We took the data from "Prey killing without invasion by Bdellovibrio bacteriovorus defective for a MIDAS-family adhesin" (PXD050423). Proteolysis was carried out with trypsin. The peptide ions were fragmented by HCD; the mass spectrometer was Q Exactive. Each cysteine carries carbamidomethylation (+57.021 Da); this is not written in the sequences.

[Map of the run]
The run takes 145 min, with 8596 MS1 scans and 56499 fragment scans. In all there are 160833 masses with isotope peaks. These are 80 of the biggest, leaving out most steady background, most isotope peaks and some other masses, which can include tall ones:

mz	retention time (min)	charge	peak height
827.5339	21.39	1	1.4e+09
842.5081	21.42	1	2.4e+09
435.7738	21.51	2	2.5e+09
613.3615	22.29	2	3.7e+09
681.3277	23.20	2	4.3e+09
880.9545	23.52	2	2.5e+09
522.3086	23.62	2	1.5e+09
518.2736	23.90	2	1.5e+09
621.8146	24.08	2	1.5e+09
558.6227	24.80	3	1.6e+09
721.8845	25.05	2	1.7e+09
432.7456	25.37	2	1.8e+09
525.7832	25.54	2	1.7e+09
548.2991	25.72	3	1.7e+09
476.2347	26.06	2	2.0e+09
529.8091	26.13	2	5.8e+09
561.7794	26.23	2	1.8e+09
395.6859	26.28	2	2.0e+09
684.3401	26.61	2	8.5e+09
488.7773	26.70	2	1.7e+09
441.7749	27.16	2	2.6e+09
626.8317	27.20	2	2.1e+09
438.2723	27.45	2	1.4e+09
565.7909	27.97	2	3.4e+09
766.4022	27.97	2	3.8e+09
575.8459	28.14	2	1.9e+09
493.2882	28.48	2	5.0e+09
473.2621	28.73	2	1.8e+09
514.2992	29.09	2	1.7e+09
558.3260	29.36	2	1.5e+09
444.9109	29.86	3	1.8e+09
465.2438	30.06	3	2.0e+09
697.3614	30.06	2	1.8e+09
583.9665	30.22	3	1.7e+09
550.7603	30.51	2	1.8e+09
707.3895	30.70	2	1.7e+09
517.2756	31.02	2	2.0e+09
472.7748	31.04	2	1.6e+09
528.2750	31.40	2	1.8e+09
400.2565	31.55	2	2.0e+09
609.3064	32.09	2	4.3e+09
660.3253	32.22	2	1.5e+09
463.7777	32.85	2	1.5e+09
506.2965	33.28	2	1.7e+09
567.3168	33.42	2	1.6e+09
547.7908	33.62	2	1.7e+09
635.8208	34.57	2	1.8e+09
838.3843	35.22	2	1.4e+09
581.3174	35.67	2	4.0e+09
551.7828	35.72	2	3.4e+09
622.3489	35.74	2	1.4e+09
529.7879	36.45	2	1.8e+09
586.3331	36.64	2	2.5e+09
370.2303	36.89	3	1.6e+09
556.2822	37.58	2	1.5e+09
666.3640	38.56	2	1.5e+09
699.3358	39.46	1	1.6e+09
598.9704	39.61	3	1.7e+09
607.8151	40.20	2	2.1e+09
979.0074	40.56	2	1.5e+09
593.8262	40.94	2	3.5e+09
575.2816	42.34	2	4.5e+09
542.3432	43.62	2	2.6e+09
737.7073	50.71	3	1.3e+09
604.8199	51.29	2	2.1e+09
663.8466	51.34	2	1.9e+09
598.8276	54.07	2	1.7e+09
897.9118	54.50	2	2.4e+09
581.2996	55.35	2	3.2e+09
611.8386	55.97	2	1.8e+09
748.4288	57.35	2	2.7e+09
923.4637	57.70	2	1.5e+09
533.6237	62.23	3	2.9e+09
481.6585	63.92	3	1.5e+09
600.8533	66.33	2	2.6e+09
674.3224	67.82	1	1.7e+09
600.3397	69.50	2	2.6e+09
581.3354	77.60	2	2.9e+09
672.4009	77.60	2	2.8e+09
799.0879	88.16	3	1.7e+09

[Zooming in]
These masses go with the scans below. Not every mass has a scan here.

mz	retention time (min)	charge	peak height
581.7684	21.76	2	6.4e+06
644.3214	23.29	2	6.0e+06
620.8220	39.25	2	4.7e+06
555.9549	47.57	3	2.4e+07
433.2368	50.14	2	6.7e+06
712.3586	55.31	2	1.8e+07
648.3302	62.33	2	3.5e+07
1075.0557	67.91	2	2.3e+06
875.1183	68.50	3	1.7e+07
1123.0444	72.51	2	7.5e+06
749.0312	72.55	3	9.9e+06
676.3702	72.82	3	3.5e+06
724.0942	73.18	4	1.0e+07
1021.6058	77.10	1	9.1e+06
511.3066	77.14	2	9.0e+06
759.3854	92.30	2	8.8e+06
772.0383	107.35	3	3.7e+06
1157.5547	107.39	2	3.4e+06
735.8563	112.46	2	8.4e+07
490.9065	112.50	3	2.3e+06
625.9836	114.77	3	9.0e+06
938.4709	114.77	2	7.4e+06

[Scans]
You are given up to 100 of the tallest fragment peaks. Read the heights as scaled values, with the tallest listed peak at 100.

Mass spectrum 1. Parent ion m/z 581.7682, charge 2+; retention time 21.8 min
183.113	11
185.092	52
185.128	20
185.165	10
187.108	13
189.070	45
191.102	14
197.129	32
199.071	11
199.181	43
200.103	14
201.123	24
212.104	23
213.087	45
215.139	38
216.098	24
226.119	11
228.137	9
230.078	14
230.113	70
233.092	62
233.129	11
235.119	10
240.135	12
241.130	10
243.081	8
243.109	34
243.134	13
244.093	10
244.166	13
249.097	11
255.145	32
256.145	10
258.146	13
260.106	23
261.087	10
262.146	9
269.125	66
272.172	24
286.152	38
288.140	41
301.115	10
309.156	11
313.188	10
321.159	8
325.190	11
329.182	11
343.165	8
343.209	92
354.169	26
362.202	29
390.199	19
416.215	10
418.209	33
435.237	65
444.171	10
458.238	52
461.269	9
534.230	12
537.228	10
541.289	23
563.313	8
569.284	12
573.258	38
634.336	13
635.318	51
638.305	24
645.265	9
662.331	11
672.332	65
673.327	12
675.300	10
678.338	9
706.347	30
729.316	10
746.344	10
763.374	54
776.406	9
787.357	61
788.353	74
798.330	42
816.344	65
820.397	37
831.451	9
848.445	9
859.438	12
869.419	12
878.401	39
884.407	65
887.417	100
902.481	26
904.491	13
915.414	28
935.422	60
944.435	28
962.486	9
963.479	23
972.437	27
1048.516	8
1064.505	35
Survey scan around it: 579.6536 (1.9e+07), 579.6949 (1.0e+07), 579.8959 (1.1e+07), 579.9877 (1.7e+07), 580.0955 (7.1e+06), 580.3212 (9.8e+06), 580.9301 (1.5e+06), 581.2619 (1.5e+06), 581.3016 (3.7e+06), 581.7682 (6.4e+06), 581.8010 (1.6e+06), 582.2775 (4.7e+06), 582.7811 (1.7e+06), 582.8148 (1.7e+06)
Proposed peptide: ERPWCSVGTA, probability 0.90
Assigned peaks: y2 191.102 | y3-H2O 230.113 | b2-NH3 269.125 | b2 286.152 | y4-H2O 329.182 | y5-H2O 416.215 | a4 541.289 | b4 569.284 | precursor-NH3^2+ 573.258 | b5 729.316 | a6 788.353 | b6-H2O 798.330 | b6 816.344 | a7 887.417 | b7 915.414 | a8 944.435 | b8 972.437

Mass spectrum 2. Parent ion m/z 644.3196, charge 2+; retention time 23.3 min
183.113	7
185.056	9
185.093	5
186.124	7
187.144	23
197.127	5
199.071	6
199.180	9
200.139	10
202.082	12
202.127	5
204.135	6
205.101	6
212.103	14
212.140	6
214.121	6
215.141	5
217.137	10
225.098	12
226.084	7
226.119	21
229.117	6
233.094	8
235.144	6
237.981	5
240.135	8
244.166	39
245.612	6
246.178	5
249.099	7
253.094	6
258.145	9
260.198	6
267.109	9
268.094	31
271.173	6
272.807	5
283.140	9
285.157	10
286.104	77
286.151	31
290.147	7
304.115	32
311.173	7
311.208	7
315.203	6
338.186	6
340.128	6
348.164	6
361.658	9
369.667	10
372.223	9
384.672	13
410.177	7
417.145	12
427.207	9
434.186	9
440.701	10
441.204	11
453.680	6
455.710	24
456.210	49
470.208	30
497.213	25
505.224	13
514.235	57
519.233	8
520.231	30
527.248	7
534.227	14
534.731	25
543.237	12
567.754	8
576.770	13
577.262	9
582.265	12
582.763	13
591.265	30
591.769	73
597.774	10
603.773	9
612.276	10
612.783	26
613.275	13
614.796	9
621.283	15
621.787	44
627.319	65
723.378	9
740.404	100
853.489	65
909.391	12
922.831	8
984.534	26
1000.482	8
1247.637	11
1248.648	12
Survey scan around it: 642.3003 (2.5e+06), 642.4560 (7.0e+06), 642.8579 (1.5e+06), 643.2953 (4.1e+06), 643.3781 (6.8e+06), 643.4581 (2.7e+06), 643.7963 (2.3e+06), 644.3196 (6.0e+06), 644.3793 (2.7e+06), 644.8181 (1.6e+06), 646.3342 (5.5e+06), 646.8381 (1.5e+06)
Proposed peptide: DSTMIIISHDR, probability 0.99
Assigned peaks: b2-H2O 185.056 | b3-H2O 286.104 | y2 290.147 | b3 304.115 | int(ISH) 338.186 | int(SHD) 340.128 | y3-NH3 410.177 | b4-H2O 417.145 | y3 427.207 | y4-NH3 497.213 | y4 514.235 | y5 627.319 | y6-NH3 723.378 | y6 740.404 | y7 853.489 | y8 984.534

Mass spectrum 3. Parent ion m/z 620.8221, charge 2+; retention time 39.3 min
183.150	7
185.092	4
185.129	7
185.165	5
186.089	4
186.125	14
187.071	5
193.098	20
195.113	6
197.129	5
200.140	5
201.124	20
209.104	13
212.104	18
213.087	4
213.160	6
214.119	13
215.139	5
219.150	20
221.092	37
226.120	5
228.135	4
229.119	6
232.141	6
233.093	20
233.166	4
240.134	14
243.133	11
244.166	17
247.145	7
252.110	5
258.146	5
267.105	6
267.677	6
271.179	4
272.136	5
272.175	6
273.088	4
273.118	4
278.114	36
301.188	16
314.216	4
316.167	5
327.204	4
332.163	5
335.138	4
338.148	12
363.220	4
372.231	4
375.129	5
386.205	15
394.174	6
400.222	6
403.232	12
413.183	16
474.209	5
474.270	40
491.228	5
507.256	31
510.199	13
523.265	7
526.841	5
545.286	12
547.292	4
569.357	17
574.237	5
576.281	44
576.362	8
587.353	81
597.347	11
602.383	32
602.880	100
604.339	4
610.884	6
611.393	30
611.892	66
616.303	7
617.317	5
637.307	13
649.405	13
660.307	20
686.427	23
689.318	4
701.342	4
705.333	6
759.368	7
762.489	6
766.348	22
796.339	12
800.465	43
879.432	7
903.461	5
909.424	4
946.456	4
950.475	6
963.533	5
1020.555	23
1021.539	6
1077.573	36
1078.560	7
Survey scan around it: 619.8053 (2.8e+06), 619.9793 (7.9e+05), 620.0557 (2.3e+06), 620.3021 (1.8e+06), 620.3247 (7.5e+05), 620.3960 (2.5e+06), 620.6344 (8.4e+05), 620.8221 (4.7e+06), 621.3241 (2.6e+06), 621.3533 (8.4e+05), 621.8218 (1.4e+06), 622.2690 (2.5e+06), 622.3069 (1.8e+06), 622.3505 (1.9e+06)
Proposed peptide: YGGYNVIALDR, probability 0.99
Assigned peaks: a2 193.098 | b2 221.092 | y2-H2O 272.136 | y2-NH3 273.118 | b3 278.114 | int(NVI) 327.204 | int(GYN) 335.138 | y3-NH3 386.205 | y3 403.232 | y4 474.270 | y5 587.353 | y6 686.427 | y7 800.465 | y8 963.533 | y9 1020.555 | y10 1077.573

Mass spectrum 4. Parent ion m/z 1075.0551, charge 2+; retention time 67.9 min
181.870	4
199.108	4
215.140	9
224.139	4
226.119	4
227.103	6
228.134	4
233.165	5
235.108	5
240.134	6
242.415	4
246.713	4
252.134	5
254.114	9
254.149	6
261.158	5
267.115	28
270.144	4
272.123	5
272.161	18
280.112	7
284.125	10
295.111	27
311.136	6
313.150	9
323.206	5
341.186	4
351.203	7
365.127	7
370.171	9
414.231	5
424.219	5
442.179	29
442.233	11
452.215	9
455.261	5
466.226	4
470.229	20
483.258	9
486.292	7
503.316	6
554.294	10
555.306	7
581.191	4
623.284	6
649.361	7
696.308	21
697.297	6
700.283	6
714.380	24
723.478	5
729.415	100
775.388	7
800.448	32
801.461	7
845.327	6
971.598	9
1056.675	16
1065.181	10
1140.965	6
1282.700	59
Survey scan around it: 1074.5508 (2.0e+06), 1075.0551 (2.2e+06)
Proposed peptide: GLTSTVCFPTGNIAPEGSVIK with an M+1 precursor, probability 0.90
Assigned peaks: b3-H2O 254.149 | b3 272.161 | int(PEG) 284.125 | b4-H2O 341.186 | int(PTGN) 370.171 | b5-H2O 442.233 | int(PTGNI) 483.258 | y5-NH3 486.292 | y5 503.316 | int(PTGNIA) 554.294 | y7 729.415 | y8 800.448 | y13 1282.700

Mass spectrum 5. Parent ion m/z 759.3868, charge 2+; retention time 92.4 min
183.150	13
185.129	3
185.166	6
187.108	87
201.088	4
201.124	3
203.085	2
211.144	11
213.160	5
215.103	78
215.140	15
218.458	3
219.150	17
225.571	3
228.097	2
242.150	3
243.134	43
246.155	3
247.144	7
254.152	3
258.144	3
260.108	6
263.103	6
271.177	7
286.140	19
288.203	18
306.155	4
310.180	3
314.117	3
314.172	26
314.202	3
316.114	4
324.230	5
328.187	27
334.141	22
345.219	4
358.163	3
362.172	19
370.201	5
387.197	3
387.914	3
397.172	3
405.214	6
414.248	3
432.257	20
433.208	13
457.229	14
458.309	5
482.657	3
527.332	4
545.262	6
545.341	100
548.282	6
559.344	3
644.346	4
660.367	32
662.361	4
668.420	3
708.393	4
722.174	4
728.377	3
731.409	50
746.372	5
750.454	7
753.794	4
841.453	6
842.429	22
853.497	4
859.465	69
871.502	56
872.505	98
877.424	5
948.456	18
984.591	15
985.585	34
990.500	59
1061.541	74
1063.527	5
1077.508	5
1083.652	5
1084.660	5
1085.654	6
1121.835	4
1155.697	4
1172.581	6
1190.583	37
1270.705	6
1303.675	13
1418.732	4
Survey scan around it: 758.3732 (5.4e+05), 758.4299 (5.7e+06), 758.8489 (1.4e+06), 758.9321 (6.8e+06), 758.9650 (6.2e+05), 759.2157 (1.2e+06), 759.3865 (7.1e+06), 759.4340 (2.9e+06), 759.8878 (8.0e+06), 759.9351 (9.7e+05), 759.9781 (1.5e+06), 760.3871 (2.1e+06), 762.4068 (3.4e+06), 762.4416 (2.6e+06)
Proposed peptide: DVLEAMQADSGIRL, probability 0.99
Assigned peaks: int(VL-CO) 185.166 | a2 187.108 | int(EA) 201.088 | int(AM) 203.085 | int(VL) 213.160 | b2 215.103 | int(LE-CO) 215.140 | int(LE) 243.134 | int(SGI) 258.144 | int(MQ) 260.108 | y2-NH3 271.177 | y2 288.203 | b3-H2O 310.180 | int(LEA) 314.172 | b3 328.187 | int(SGIR) 414.248 | b4 457.229 | y4 458.309 | y5-H2O 527.332 | y5 545.341 | y6 660.367 | y7 731.409 | y8-H2O 841.453 | y8-NH3 842.429 | y8 859.465 | y9 990.500 | y10 1061.541 | y11-H2O 1172.581 | y11 1190.583 | y12 1303.675

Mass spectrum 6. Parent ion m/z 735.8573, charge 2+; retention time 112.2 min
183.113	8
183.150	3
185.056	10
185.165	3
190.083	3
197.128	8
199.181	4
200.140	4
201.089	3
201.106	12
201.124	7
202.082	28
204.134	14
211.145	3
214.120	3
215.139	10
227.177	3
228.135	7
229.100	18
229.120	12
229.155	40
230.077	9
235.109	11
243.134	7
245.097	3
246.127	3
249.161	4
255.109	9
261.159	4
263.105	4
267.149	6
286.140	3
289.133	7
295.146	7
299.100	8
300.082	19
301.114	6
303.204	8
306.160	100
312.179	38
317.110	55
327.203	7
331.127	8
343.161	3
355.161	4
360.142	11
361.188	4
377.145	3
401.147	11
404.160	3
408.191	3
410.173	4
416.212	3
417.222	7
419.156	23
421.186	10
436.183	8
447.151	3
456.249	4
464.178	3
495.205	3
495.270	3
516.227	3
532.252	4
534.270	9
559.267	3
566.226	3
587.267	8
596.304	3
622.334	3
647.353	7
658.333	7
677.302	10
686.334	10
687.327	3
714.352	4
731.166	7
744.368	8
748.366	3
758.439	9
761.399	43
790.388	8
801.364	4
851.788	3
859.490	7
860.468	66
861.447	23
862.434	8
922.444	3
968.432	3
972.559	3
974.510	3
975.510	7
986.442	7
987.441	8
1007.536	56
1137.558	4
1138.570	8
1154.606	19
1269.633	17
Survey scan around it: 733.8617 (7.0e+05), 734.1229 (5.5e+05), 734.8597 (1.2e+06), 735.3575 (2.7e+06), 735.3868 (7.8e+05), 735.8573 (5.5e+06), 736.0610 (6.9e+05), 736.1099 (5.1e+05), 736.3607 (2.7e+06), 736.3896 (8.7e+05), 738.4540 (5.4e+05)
Proposed peptide: SNDFFVNLLDMR, probability 0.99
Assigned peaks: b2-NH3 185.056 | int(LL-CO) 199.181 | int(NL-CO) 200.140 | int(LD-CO) 201.124 | b2 202.082 | int(VN) 214.120 | int(LL) 227.177 | int(NL) 228.135 | int(LD) 229.120 | int(ND) 230.077 | int(DF-CO) 235.109 | int(DF) 263.105 | int(FF-CO) 267.149 | y2-NH3 289.133 | int(FF) 295.146 | b3-H2O 299.100 | b3-NH3 300.082 | y2 306.160 | b3 317.110 | int(VNL) 327.203 | int(FVN) 361.188 | int(NDF) 377.145 | y3-NH3 404.160 | int(DFF) 410.173 | y3 421.186 | a4 436.183 | b4-NH3 447.151 | int(NLLD) 456.249 | b4 464.178 | y8-H2O^2+ 495.270 | y4 534.270 | y5 647.353 | y6-NH3 744.368 | y6 761.399 | y7 860.468 | y8 1007.536 | y9 1154.606 | y10 1269.633

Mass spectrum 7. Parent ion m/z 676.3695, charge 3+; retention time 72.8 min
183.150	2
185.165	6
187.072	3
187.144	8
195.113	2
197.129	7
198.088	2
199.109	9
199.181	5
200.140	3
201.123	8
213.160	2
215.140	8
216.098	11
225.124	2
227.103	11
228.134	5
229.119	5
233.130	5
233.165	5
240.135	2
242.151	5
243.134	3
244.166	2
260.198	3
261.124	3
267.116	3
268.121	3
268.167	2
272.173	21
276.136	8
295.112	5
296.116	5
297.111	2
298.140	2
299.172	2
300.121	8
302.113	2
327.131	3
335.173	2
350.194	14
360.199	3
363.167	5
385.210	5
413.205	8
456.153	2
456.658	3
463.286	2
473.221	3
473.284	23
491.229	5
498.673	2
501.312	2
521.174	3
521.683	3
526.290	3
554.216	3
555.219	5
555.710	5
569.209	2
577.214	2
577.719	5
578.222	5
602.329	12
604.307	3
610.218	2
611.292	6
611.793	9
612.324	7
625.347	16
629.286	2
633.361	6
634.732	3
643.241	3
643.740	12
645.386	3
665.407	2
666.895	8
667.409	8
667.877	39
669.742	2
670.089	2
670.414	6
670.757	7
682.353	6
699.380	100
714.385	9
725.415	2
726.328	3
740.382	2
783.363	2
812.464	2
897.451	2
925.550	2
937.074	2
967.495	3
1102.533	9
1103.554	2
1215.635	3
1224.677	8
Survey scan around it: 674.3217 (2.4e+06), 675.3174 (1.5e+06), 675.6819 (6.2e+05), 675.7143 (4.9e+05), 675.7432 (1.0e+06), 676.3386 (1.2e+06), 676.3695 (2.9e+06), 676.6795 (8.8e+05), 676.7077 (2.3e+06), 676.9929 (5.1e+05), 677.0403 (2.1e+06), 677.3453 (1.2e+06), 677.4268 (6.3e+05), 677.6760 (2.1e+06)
Proposed peptide: SGAFQIAKPSDLIPELQGR, probability 0.99
Assigned peaks: b3-H2O 198.088 | int(PE-CO) 199.109 | int(AK) 200.140 | int(DL-CO) 201.123 | int(EL-CO) 215.140 | b3 216.098 | int(EL-H2O) 225.124 | int(PE) 227.103 | int(DL) 229.119 | int(QI) 242.151 | int(EL) 243.134 | int(FQ) 276.136 | int(LQG) 299.172 | int(PSD) 300.121 | a4 335.173 | y6^2+ 350.194 | y3 360.199 | b4 363.167 | int(PSDL) 413.205 | b5-H2O 473.221 | y4 473.284 | b5 491.229 | int(PSDLI) 526.290 | y5 602.329 | b6 604.307 | y12-H2O^2+ 667.877 | y6-NH3 682.353 | y6 699.380 | y7 812.464 | y8 925.550 | b12 1215.635

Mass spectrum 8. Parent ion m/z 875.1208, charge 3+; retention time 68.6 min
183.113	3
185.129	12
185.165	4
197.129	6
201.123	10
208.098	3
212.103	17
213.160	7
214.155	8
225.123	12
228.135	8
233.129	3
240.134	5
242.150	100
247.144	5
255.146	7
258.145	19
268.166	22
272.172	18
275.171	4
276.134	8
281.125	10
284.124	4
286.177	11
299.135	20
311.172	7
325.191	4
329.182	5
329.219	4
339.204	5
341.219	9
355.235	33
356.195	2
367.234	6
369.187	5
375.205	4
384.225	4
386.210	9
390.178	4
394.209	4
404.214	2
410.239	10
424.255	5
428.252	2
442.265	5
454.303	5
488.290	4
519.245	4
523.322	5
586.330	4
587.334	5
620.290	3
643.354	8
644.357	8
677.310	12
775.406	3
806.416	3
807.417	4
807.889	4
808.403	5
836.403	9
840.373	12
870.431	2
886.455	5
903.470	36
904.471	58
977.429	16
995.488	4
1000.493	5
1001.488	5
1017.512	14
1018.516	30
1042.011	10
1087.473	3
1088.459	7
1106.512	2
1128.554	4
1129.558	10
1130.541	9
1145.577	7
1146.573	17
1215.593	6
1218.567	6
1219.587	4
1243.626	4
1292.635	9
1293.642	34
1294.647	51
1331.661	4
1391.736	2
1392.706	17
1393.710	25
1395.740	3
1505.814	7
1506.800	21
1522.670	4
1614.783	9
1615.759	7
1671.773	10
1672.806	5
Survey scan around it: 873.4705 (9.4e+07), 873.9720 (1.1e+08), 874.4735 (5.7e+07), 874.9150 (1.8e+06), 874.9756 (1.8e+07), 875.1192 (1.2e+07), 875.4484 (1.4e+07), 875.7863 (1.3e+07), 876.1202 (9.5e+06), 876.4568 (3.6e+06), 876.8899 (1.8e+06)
Proposed peptide: AITVGVPNSLGPGELLQHYGTDEQK, probability 0.99
Assigned peaks: b2 185.129 | int(GPG) 212.103 | y2-NH3 258.145 | b3-H2O 268.166 | y2 275.171 | int(PNS-H2O) 281.125 | int(PGE) 284.124 | b3 286.177 | int(PNS) 299.135 | int(VPN) 311.172 | int(LLQ) 355.235 | b4-H2O 367.234 | y3 404.214 | b5-H2O 424.255 | b5 442.265 | y4 519.245 | b6-H2O 523.322 | y5 620.290 | y6 677.310 | y14^2+ 807.889 | y15^2+ 836.403 | y7 840.373 | y8 977.429 | y19^2+ 1042.011 | y9-H2O 1087.473 | y9-NH3 1088.459 | y10 1218.567 | y11 1331.661 | y14 1614.783

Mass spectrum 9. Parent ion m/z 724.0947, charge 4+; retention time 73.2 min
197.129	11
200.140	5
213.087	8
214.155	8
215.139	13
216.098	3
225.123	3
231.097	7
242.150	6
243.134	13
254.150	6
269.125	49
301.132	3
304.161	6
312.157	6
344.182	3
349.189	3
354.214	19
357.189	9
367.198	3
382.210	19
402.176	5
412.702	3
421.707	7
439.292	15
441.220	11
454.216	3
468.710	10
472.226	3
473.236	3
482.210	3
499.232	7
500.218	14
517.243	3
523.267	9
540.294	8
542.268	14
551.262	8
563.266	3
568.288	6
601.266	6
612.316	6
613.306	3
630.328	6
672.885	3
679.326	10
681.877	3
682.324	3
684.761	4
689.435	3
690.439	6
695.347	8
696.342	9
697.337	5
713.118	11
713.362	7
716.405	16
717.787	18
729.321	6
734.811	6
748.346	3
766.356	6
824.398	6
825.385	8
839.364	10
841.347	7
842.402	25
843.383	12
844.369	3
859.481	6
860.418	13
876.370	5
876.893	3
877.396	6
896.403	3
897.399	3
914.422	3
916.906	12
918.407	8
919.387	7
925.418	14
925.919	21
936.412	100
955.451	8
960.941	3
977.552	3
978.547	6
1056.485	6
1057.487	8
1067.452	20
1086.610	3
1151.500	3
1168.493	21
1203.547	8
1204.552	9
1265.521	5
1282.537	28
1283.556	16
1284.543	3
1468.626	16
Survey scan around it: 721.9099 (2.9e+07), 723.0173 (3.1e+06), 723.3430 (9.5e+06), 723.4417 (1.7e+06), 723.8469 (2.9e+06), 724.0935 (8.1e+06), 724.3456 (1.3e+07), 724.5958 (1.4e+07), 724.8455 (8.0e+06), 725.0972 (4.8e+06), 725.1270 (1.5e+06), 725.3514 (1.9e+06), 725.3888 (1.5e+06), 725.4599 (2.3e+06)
Proposed peptide: QLSMGLTELAPGNLWNTMPCHTHER, probability 0.99
Assigned peaks: int(LT-H2O) 197.129 | int(TE-H2O) 213.087 | a2 214.155 | int(LT) 215.139 | int(NT) 216.098 | b2-NH3 225.123 | int(TE) 231.097 | b2 242.150 | int(EL) 243.134 | int(PGN) 269.125 | int(WN) 301.132 | y2 304.161 | b3-NH3 312.157 | int(LTE) 344.182 | int(PGNL) 382.210 | int(WNT) 402.176 | y3 441.220 | y7^2+ 468.710 | b5-H2O 499.232 | b5-NH3 500.218 | b5 517.243 | y4 542.268 | int(PGNLW) 568.288 | b6-H2O 612.316 | b6-NH3 613.306 | b6 630.328 | y5 679.326 | b7-H2O 713.362 | y11^2+ 734.811 | y6 839.364 | b8-H2O 842.402 | b8-NH3 843.383 | b8 860.418 | y14^2+ 876.893 | y14^2+ isotope 877.396 | y15-NH3^2+ 916.906 | y7-H2O 918.407 | y7-NH3 919.387 | y15^2+ 925.418 | y15^2+ isotope 925.919 | y7 936.412 | y16^2+ 960.941 | y8 1067.452 | y9 1168.493 | y10-NH3 1265.521 | y10 1282.537 | y11 1468.626

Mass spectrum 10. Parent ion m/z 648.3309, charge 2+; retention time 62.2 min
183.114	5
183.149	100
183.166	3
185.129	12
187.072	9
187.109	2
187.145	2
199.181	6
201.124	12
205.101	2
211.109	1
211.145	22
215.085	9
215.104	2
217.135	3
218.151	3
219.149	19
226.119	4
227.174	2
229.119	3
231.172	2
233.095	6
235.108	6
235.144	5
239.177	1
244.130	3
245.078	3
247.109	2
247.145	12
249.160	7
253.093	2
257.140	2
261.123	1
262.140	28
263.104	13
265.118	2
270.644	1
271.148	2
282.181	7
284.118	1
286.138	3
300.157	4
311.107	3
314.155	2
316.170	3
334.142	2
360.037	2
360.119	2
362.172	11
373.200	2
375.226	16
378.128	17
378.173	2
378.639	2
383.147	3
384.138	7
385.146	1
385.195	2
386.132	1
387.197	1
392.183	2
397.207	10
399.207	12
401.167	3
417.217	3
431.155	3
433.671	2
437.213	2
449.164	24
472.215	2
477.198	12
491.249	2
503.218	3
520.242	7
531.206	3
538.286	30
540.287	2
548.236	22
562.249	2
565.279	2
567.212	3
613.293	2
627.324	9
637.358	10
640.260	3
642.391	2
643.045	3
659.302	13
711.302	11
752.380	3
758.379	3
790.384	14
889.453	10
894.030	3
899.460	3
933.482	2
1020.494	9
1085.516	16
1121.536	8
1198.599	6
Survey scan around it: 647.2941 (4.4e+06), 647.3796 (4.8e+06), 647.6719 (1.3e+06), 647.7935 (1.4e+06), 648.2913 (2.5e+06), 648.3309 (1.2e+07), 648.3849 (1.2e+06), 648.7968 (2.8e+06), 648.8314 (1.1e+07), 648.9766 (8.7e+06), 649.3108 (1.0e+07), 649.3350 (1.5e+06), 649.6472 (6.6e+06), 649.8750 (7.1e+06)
Proposed peptide: PIADFDVYIDK, probability 0.99
Assigned peaks: a2 183.149 | b2 211.145 | y2-H2O 244.130 | y2 262.140 | b3 282.181 | int(IAD) 300.157 | int(ADF) 334.142 | int(FDV) 362.172 | y3 375.226 | int(DFD) 378.128 | int(YID) 392.183 | b4 397.207 | int(ADFD) 449.164 | int(DFDV) 477.198 | int(DVYI) 491.249 | y4 538.286 | y5 637.358 | b6 659.302 | y6 752.380 | b7 758.379 | y7 899.460 | y9 1085.516 | y10 1198.599

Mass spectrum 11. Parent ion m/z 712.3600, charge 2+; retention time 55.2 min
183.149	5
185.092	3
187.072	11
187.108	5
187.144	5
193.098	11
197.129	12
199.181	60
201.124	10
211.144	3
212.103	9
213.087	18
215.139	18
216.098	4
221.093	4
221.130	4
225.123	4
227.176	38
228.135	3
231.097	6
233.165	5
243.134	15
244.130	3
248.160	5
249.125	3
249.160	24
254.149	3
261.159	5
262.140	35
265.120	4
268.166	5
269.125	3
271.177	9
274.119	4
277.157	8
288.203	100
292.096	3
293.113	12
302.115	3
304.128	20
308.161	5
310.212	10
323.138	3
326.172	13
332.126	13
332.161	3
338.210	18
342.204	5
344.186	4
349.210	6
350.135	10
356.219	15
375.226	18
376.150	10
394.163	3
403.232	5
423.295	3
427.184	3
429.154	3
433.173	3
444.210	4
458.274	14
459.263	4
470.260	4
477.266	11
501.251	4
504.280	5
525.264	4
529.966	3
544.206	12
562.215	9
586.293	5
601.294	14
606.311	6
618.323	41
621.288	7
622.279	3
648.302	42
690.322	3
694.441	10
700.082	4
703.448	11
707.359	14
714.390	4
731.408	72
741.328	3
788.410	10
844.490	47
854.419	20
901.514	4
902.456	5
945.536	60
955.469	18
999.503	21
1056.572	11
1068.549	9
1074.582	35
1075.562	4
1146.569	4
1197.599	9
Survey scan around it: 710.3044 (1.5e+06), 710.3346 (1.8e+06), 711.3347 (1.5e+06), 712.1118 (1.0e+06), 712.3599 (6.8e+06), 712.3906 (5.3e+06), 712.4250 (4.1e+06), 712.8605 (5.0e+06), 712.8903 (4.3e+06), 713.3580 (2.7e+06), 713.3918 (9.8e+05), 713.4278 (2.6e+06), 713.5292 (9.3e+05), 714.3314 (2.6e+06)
Proposed peptide: EGYETLLNTDLR, probability 0.99
Assigned peaks: b2 187.072 | y2-NH3 271.177 | y2 288.203 | b3-H2O 332.126 | b3 350.135 | int(YET-H2O) 376.150 | int(YET) 394.163 | y3 403.232 | int(LNTD) 444.210 | y4 504.280 | b5-H2O 562.215 | y5-NH3 601.294 | y5 618.323 | y6 731.408 | y7 844.490 | y8 945.536 | y9-H2O 1056.572 | y9 1074.582

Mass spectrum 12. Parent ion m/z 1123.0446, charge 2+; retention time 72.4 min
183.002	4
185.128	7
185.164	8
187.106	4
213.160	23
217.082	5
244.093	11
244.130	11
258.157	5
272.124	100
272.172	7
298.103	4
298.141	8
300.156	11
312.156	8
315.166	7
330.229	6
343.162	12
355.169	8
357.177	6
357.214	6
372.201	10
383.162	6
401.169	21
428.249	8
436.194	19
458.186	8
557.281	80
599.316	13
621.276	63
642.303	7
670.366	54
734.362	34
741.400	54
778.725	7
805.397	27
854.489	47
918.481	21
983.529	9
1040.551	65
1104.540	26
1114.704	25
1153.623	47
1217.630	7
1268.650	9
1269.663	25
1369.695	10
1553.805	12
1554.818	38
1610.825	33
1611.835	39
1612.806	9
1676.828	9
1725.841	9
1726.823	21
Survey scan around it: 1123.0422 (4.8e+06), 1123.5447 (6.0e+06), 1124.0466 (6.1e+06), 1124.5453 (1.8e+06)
Proposed peptide: GDVLADGPSTDLGELALGQNM(ox)R, probability 0.90
Assigned peaks: int(ADG) 244.093 | a3 244.130 | y2-CH4SO 258.157 | b3 272.124 | int(LAD) 300.156 | int(GPST) 343.162 | int(LADG) 357.177 | y3-CH4SO 372.201 | int(PSTD) 401.169 | y3 436.194 | y5-CH4SO 557.281 | y5 621.276 | y6-CH4SO 670.366 | y6 734.362 | y7-CH4SO 741.400 | y7 805.397 | y8 918.481 | y9-CH4SO 983.529 | y10-CH4SO 1040.551 | y10 1104.540 | y11-CH4SO 1153.623 | y11 1217.630 | y12-CH4SO 1268.650 | y13-CH4SO 1369.695 | y17-CH4SO 1725.841

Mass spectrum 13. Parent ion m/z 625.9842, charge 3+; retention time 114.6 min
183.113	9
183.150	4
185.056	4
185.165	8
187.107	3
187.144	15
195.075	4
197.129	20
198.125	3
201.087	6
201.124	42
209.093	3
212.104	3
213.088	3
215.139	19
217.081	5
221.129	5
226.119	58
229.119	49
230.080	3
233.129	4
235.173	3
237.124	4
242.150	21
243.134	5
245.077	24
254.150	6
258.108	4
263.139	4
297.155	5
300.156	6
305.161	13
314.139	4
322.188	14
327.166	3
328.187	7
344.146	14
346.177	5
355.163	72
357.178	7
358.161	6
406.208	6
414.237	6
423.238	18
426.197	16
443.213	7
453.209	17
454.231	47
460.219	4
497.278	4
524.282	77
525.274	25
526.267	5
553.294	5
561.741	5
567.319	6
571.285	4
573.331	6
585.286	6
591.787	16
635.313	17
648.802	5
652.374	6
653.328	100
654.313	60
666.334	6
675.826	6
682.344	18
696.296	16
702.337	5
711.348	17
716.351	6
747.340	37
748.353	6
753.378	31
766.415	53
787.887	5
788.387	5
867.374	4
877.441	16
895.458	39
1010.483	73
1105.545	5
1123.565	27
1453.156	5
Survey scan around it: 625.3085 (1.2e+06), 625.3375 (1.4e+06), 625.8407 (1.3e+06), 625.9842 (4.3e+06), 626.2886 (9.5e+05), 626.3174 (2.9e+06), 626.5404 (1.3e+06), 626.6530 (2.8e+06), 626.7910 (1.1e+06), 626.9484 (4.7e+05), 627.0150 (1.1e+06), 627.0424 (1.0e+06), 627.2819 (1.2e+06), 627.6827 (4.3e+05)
Proposed peptide: VEAPQEVIDELETTFR, probability 0.99
Assigned peaks: int(PQ-CO) 198.125 | int(EA) 201.087 | a2 201.124 | int(EL-CO) 215.139 | int(DE-CO) 217.081 | int(PQ) 226.119 | b2 229.119 | int(EL) 243.134 | int(DE) 245.077 | int(QE) 258.108 | int(APQ) 297.155 | b3 300.156 | y2-NH3 305.161 | y2 322.188 | y5^2+ 327.166 | int(VID) 328.187 | int(PQE) 355.163 | int(QEV) 357.178 | int(IDE) 358.161 | y3-NH3 406.208 | y3 423.238 | int(EAPQ) 426.197 | int(PQEV) 454.231 | y4 524.282 | b5 525.274 | y13^3+ 526.267 | int(PQEVI) 567.319 | y5-H2O 635.313 | y5 653.328 | b6 654.313 | int(PQEVID) 682.344 | b7 753.378 | y6 766.415 | y7-H2O 877.441 | y7 895.458 | y8 1010.483 | y9-H2O 1105.545 | y9 1123.565

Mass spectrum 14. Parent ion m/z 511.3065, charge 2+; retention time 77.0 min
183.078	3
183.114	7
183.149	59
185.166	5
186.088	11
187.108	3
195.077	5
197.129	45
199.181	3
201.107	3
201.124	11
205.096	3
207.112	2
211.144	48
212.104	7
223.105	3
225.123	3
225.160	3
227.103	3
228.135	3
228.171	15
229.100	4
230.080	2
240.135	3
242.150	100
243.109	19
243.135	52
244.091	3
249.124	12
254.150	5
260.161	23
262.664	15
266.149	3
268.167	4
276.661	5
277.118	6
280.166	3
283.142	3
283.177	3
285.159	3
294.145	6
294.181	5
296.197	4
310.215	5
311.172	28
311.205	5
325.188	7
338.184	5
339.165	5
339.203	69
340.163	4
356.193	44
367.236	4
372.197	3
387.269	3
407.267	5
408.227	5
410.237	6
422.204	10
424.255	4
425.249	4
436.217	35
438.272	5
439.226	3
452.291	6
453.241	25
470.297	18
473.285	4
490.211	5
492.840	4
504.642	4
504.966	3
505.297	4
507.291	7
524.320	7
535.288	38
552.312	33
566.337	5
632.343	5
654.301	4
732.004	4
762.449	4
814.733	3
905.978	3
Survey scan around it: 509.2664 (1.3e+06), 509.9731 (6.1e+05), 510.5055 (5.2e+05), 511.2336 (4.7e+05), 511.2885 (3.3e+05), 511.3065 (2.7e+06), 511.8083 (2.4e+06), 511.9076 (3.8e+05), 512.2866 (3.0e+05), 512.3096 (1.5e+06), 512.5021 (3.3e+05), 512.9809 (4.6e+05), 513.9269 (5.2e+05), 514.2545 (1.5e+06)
Proposed peptide: LGANPVPLQL, probability 0.98
Assigned peaks: b3 242.150 | int(GAN) 243.109 | y2-NH3 243.135 | y2 260.161 | int(ANP) 283.142 | int(PVP) 294.181 | int(VPL) 310.215 | int(NPV) 311.172 | b4-H2O 338.184 | b4-NH3 339.165 | int(PLQ) 339.203 | int(GANP) 340.163 | b4 356.193 | int(PVPL) 407.267 | int(NPVP) 408.227 | a5 425.249 | b5-NH3 436.217 | int(VPLQ) 438.272 | b5 453.241 | y4 470.297 | a6 524.320 | b6-NH3 535.288 | b6 552.312 | b7-NH3 632.343 | b8 762.449

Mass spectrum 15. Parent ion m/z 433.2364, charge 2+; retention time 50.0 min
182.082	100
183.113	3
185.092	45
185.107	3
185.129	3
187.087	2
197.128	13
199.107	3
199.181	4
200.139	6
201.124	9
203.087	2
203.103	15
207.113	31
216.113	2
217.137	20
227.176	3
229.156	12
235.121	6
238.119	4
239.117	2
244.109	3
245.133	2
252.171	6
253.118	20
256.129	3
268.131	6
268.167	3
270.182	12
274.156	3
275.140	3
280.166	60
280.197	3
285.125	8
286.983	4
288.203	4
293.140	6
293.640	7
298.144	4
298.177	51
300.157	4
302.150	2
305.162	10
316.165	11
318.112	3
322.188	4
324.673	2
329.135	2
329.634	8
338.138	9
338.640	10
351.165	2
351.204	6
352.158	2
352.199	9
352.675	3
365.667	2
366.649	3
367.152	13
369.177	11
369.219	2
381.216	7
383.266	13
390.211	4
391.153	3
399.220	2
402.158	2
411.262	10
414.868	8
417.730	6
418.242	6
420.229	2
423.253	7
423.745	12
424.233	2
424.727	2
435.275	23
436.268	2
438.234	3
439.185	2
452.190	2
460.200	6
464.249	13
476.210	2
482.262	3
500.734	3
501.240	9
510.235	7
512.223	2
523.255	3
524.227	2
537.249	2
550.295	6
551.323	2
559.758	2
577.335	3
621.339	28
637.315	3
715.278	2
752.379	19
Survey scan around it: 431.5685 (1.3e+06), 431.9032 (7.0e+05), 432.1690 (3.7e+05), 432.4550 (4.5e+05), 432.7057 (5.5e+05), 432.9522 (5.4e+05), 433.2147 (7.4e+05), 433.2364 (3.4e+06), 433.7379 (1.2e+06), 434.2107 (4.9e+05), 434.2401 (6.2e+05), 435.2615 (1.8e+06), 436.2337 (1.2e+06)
Proposed peptide: LMADLFR, probability 0.98
Assigned peaks: a2 217.137 | b2 245.133 | y2-NH3 305.162 | b3 316.165 | y2 322.188 | y3-NH3 418.242 | precursor-H2O^2+ 424.233 | precursor-NH3^2+ 424.727 | y3 435.275 | y4 550.295 | y5 621.339 | y6 752.379

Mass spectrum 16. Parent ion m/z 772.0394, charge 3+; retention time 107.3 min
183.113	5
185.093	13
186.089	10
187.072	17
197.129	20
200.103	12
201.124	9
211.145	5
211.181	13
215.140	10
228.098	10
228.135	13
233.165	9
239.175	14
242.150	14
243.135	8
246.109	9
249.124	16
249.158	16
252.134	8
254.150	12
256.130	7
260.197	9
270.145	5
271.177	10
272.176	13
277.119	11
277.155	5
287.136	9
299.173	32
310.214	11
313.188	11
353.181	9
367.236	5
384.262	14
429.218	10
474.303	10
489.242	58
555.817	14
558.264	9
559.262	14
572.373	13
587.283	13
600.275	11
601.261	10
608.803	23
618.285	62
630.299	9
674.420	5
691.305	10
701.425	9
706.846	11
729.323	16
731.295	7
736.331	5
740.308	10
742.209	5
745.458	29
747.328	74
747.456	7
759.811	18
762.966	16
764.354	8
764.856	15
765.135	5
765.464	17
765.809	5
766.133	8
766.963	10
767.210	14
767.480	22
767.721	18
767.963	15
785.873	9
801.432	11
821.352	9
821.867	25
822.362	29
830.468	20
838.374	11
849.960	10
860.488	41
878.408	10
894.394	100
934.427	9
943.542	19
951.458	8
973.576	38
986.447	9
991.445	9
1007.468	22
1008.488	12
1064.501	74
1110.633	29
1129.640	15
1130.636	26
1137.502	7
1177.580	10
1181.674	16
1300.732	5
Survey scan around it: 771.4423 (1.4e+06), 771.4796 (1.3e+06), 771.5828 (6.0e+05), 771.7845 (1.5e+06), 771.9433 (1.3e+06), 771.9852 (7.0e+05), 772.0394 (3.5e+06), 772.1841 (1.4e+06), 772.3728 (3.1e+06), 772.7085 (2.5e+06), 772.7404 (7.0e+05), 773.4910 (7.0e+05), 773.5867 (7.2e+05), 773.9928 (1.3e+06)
Proposed peptide: YLNQGDFIGELGLFEEGQER, probability 0.99
Assigned peaks: a2 249.158 | b2 277.155 | y2-NH3 287.136 | y4 489.242 | b5-H2O 558.264 | y5-H2O 600.275 | y5-NH3 601.261 | y5 618.285 | b6 691.305 | y6-H2O 729.323 | y6 747.328 | b7-NH3 821.352 | b7 838.374 | y7 894.394 | b8-NH3 934.427 | b8 951.458 | b9-NH3 991.445 | b9 1008.488 | y9 1064.501 | y10 1177.580

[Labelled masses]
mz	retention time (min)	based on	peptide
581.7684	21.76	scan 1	ERPWCSVGTA
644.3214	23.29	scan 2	DSTMIIISHDR
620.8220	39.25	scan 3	YGGYNVIALDR
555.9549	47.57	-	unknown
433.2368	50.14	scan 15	LMADLFR
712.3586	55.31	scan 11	EGYETLLNTDLR
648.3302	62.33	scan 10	PIADFDVYIDK
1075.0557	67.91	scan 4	GLTSTVCFPTGNIAPEGSVIK with an M+1 precursor
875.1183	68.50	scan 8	AITVGVPNSLGPGELLQHYGTDEQK
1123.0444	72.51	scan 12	GDVLADGPSTDLGELALGQNM(ox)R
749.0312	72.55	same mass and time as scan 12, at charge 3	GDVLADGPSTDLGELALGQNM(ox)R
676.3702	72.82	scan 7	SGAFQIAKPSDLIPELQGR
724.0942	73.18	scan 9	QLSMGLTELAPGNLWNTMPCHTHER
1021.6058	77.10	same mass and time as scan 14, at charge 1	LGANPVPLQL
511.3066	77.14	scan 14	LGANPVPLQL
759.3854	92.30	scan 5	DVLEAMQADSGIRL
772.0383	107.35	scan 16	YLNQGDFIGELGLFEEGQER
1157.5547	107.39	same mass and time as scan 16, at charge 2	YLNQGDFIGELGLFEEGQER
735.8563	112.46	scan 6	SNDFFVNLLDMR
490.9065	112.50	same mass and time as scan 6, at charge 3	SNDFFVNLLDMR
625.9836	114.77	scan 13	VEAPQEVIDELETTFR
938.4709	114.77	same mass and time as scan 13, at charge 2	VEAPQEVIDELETTFR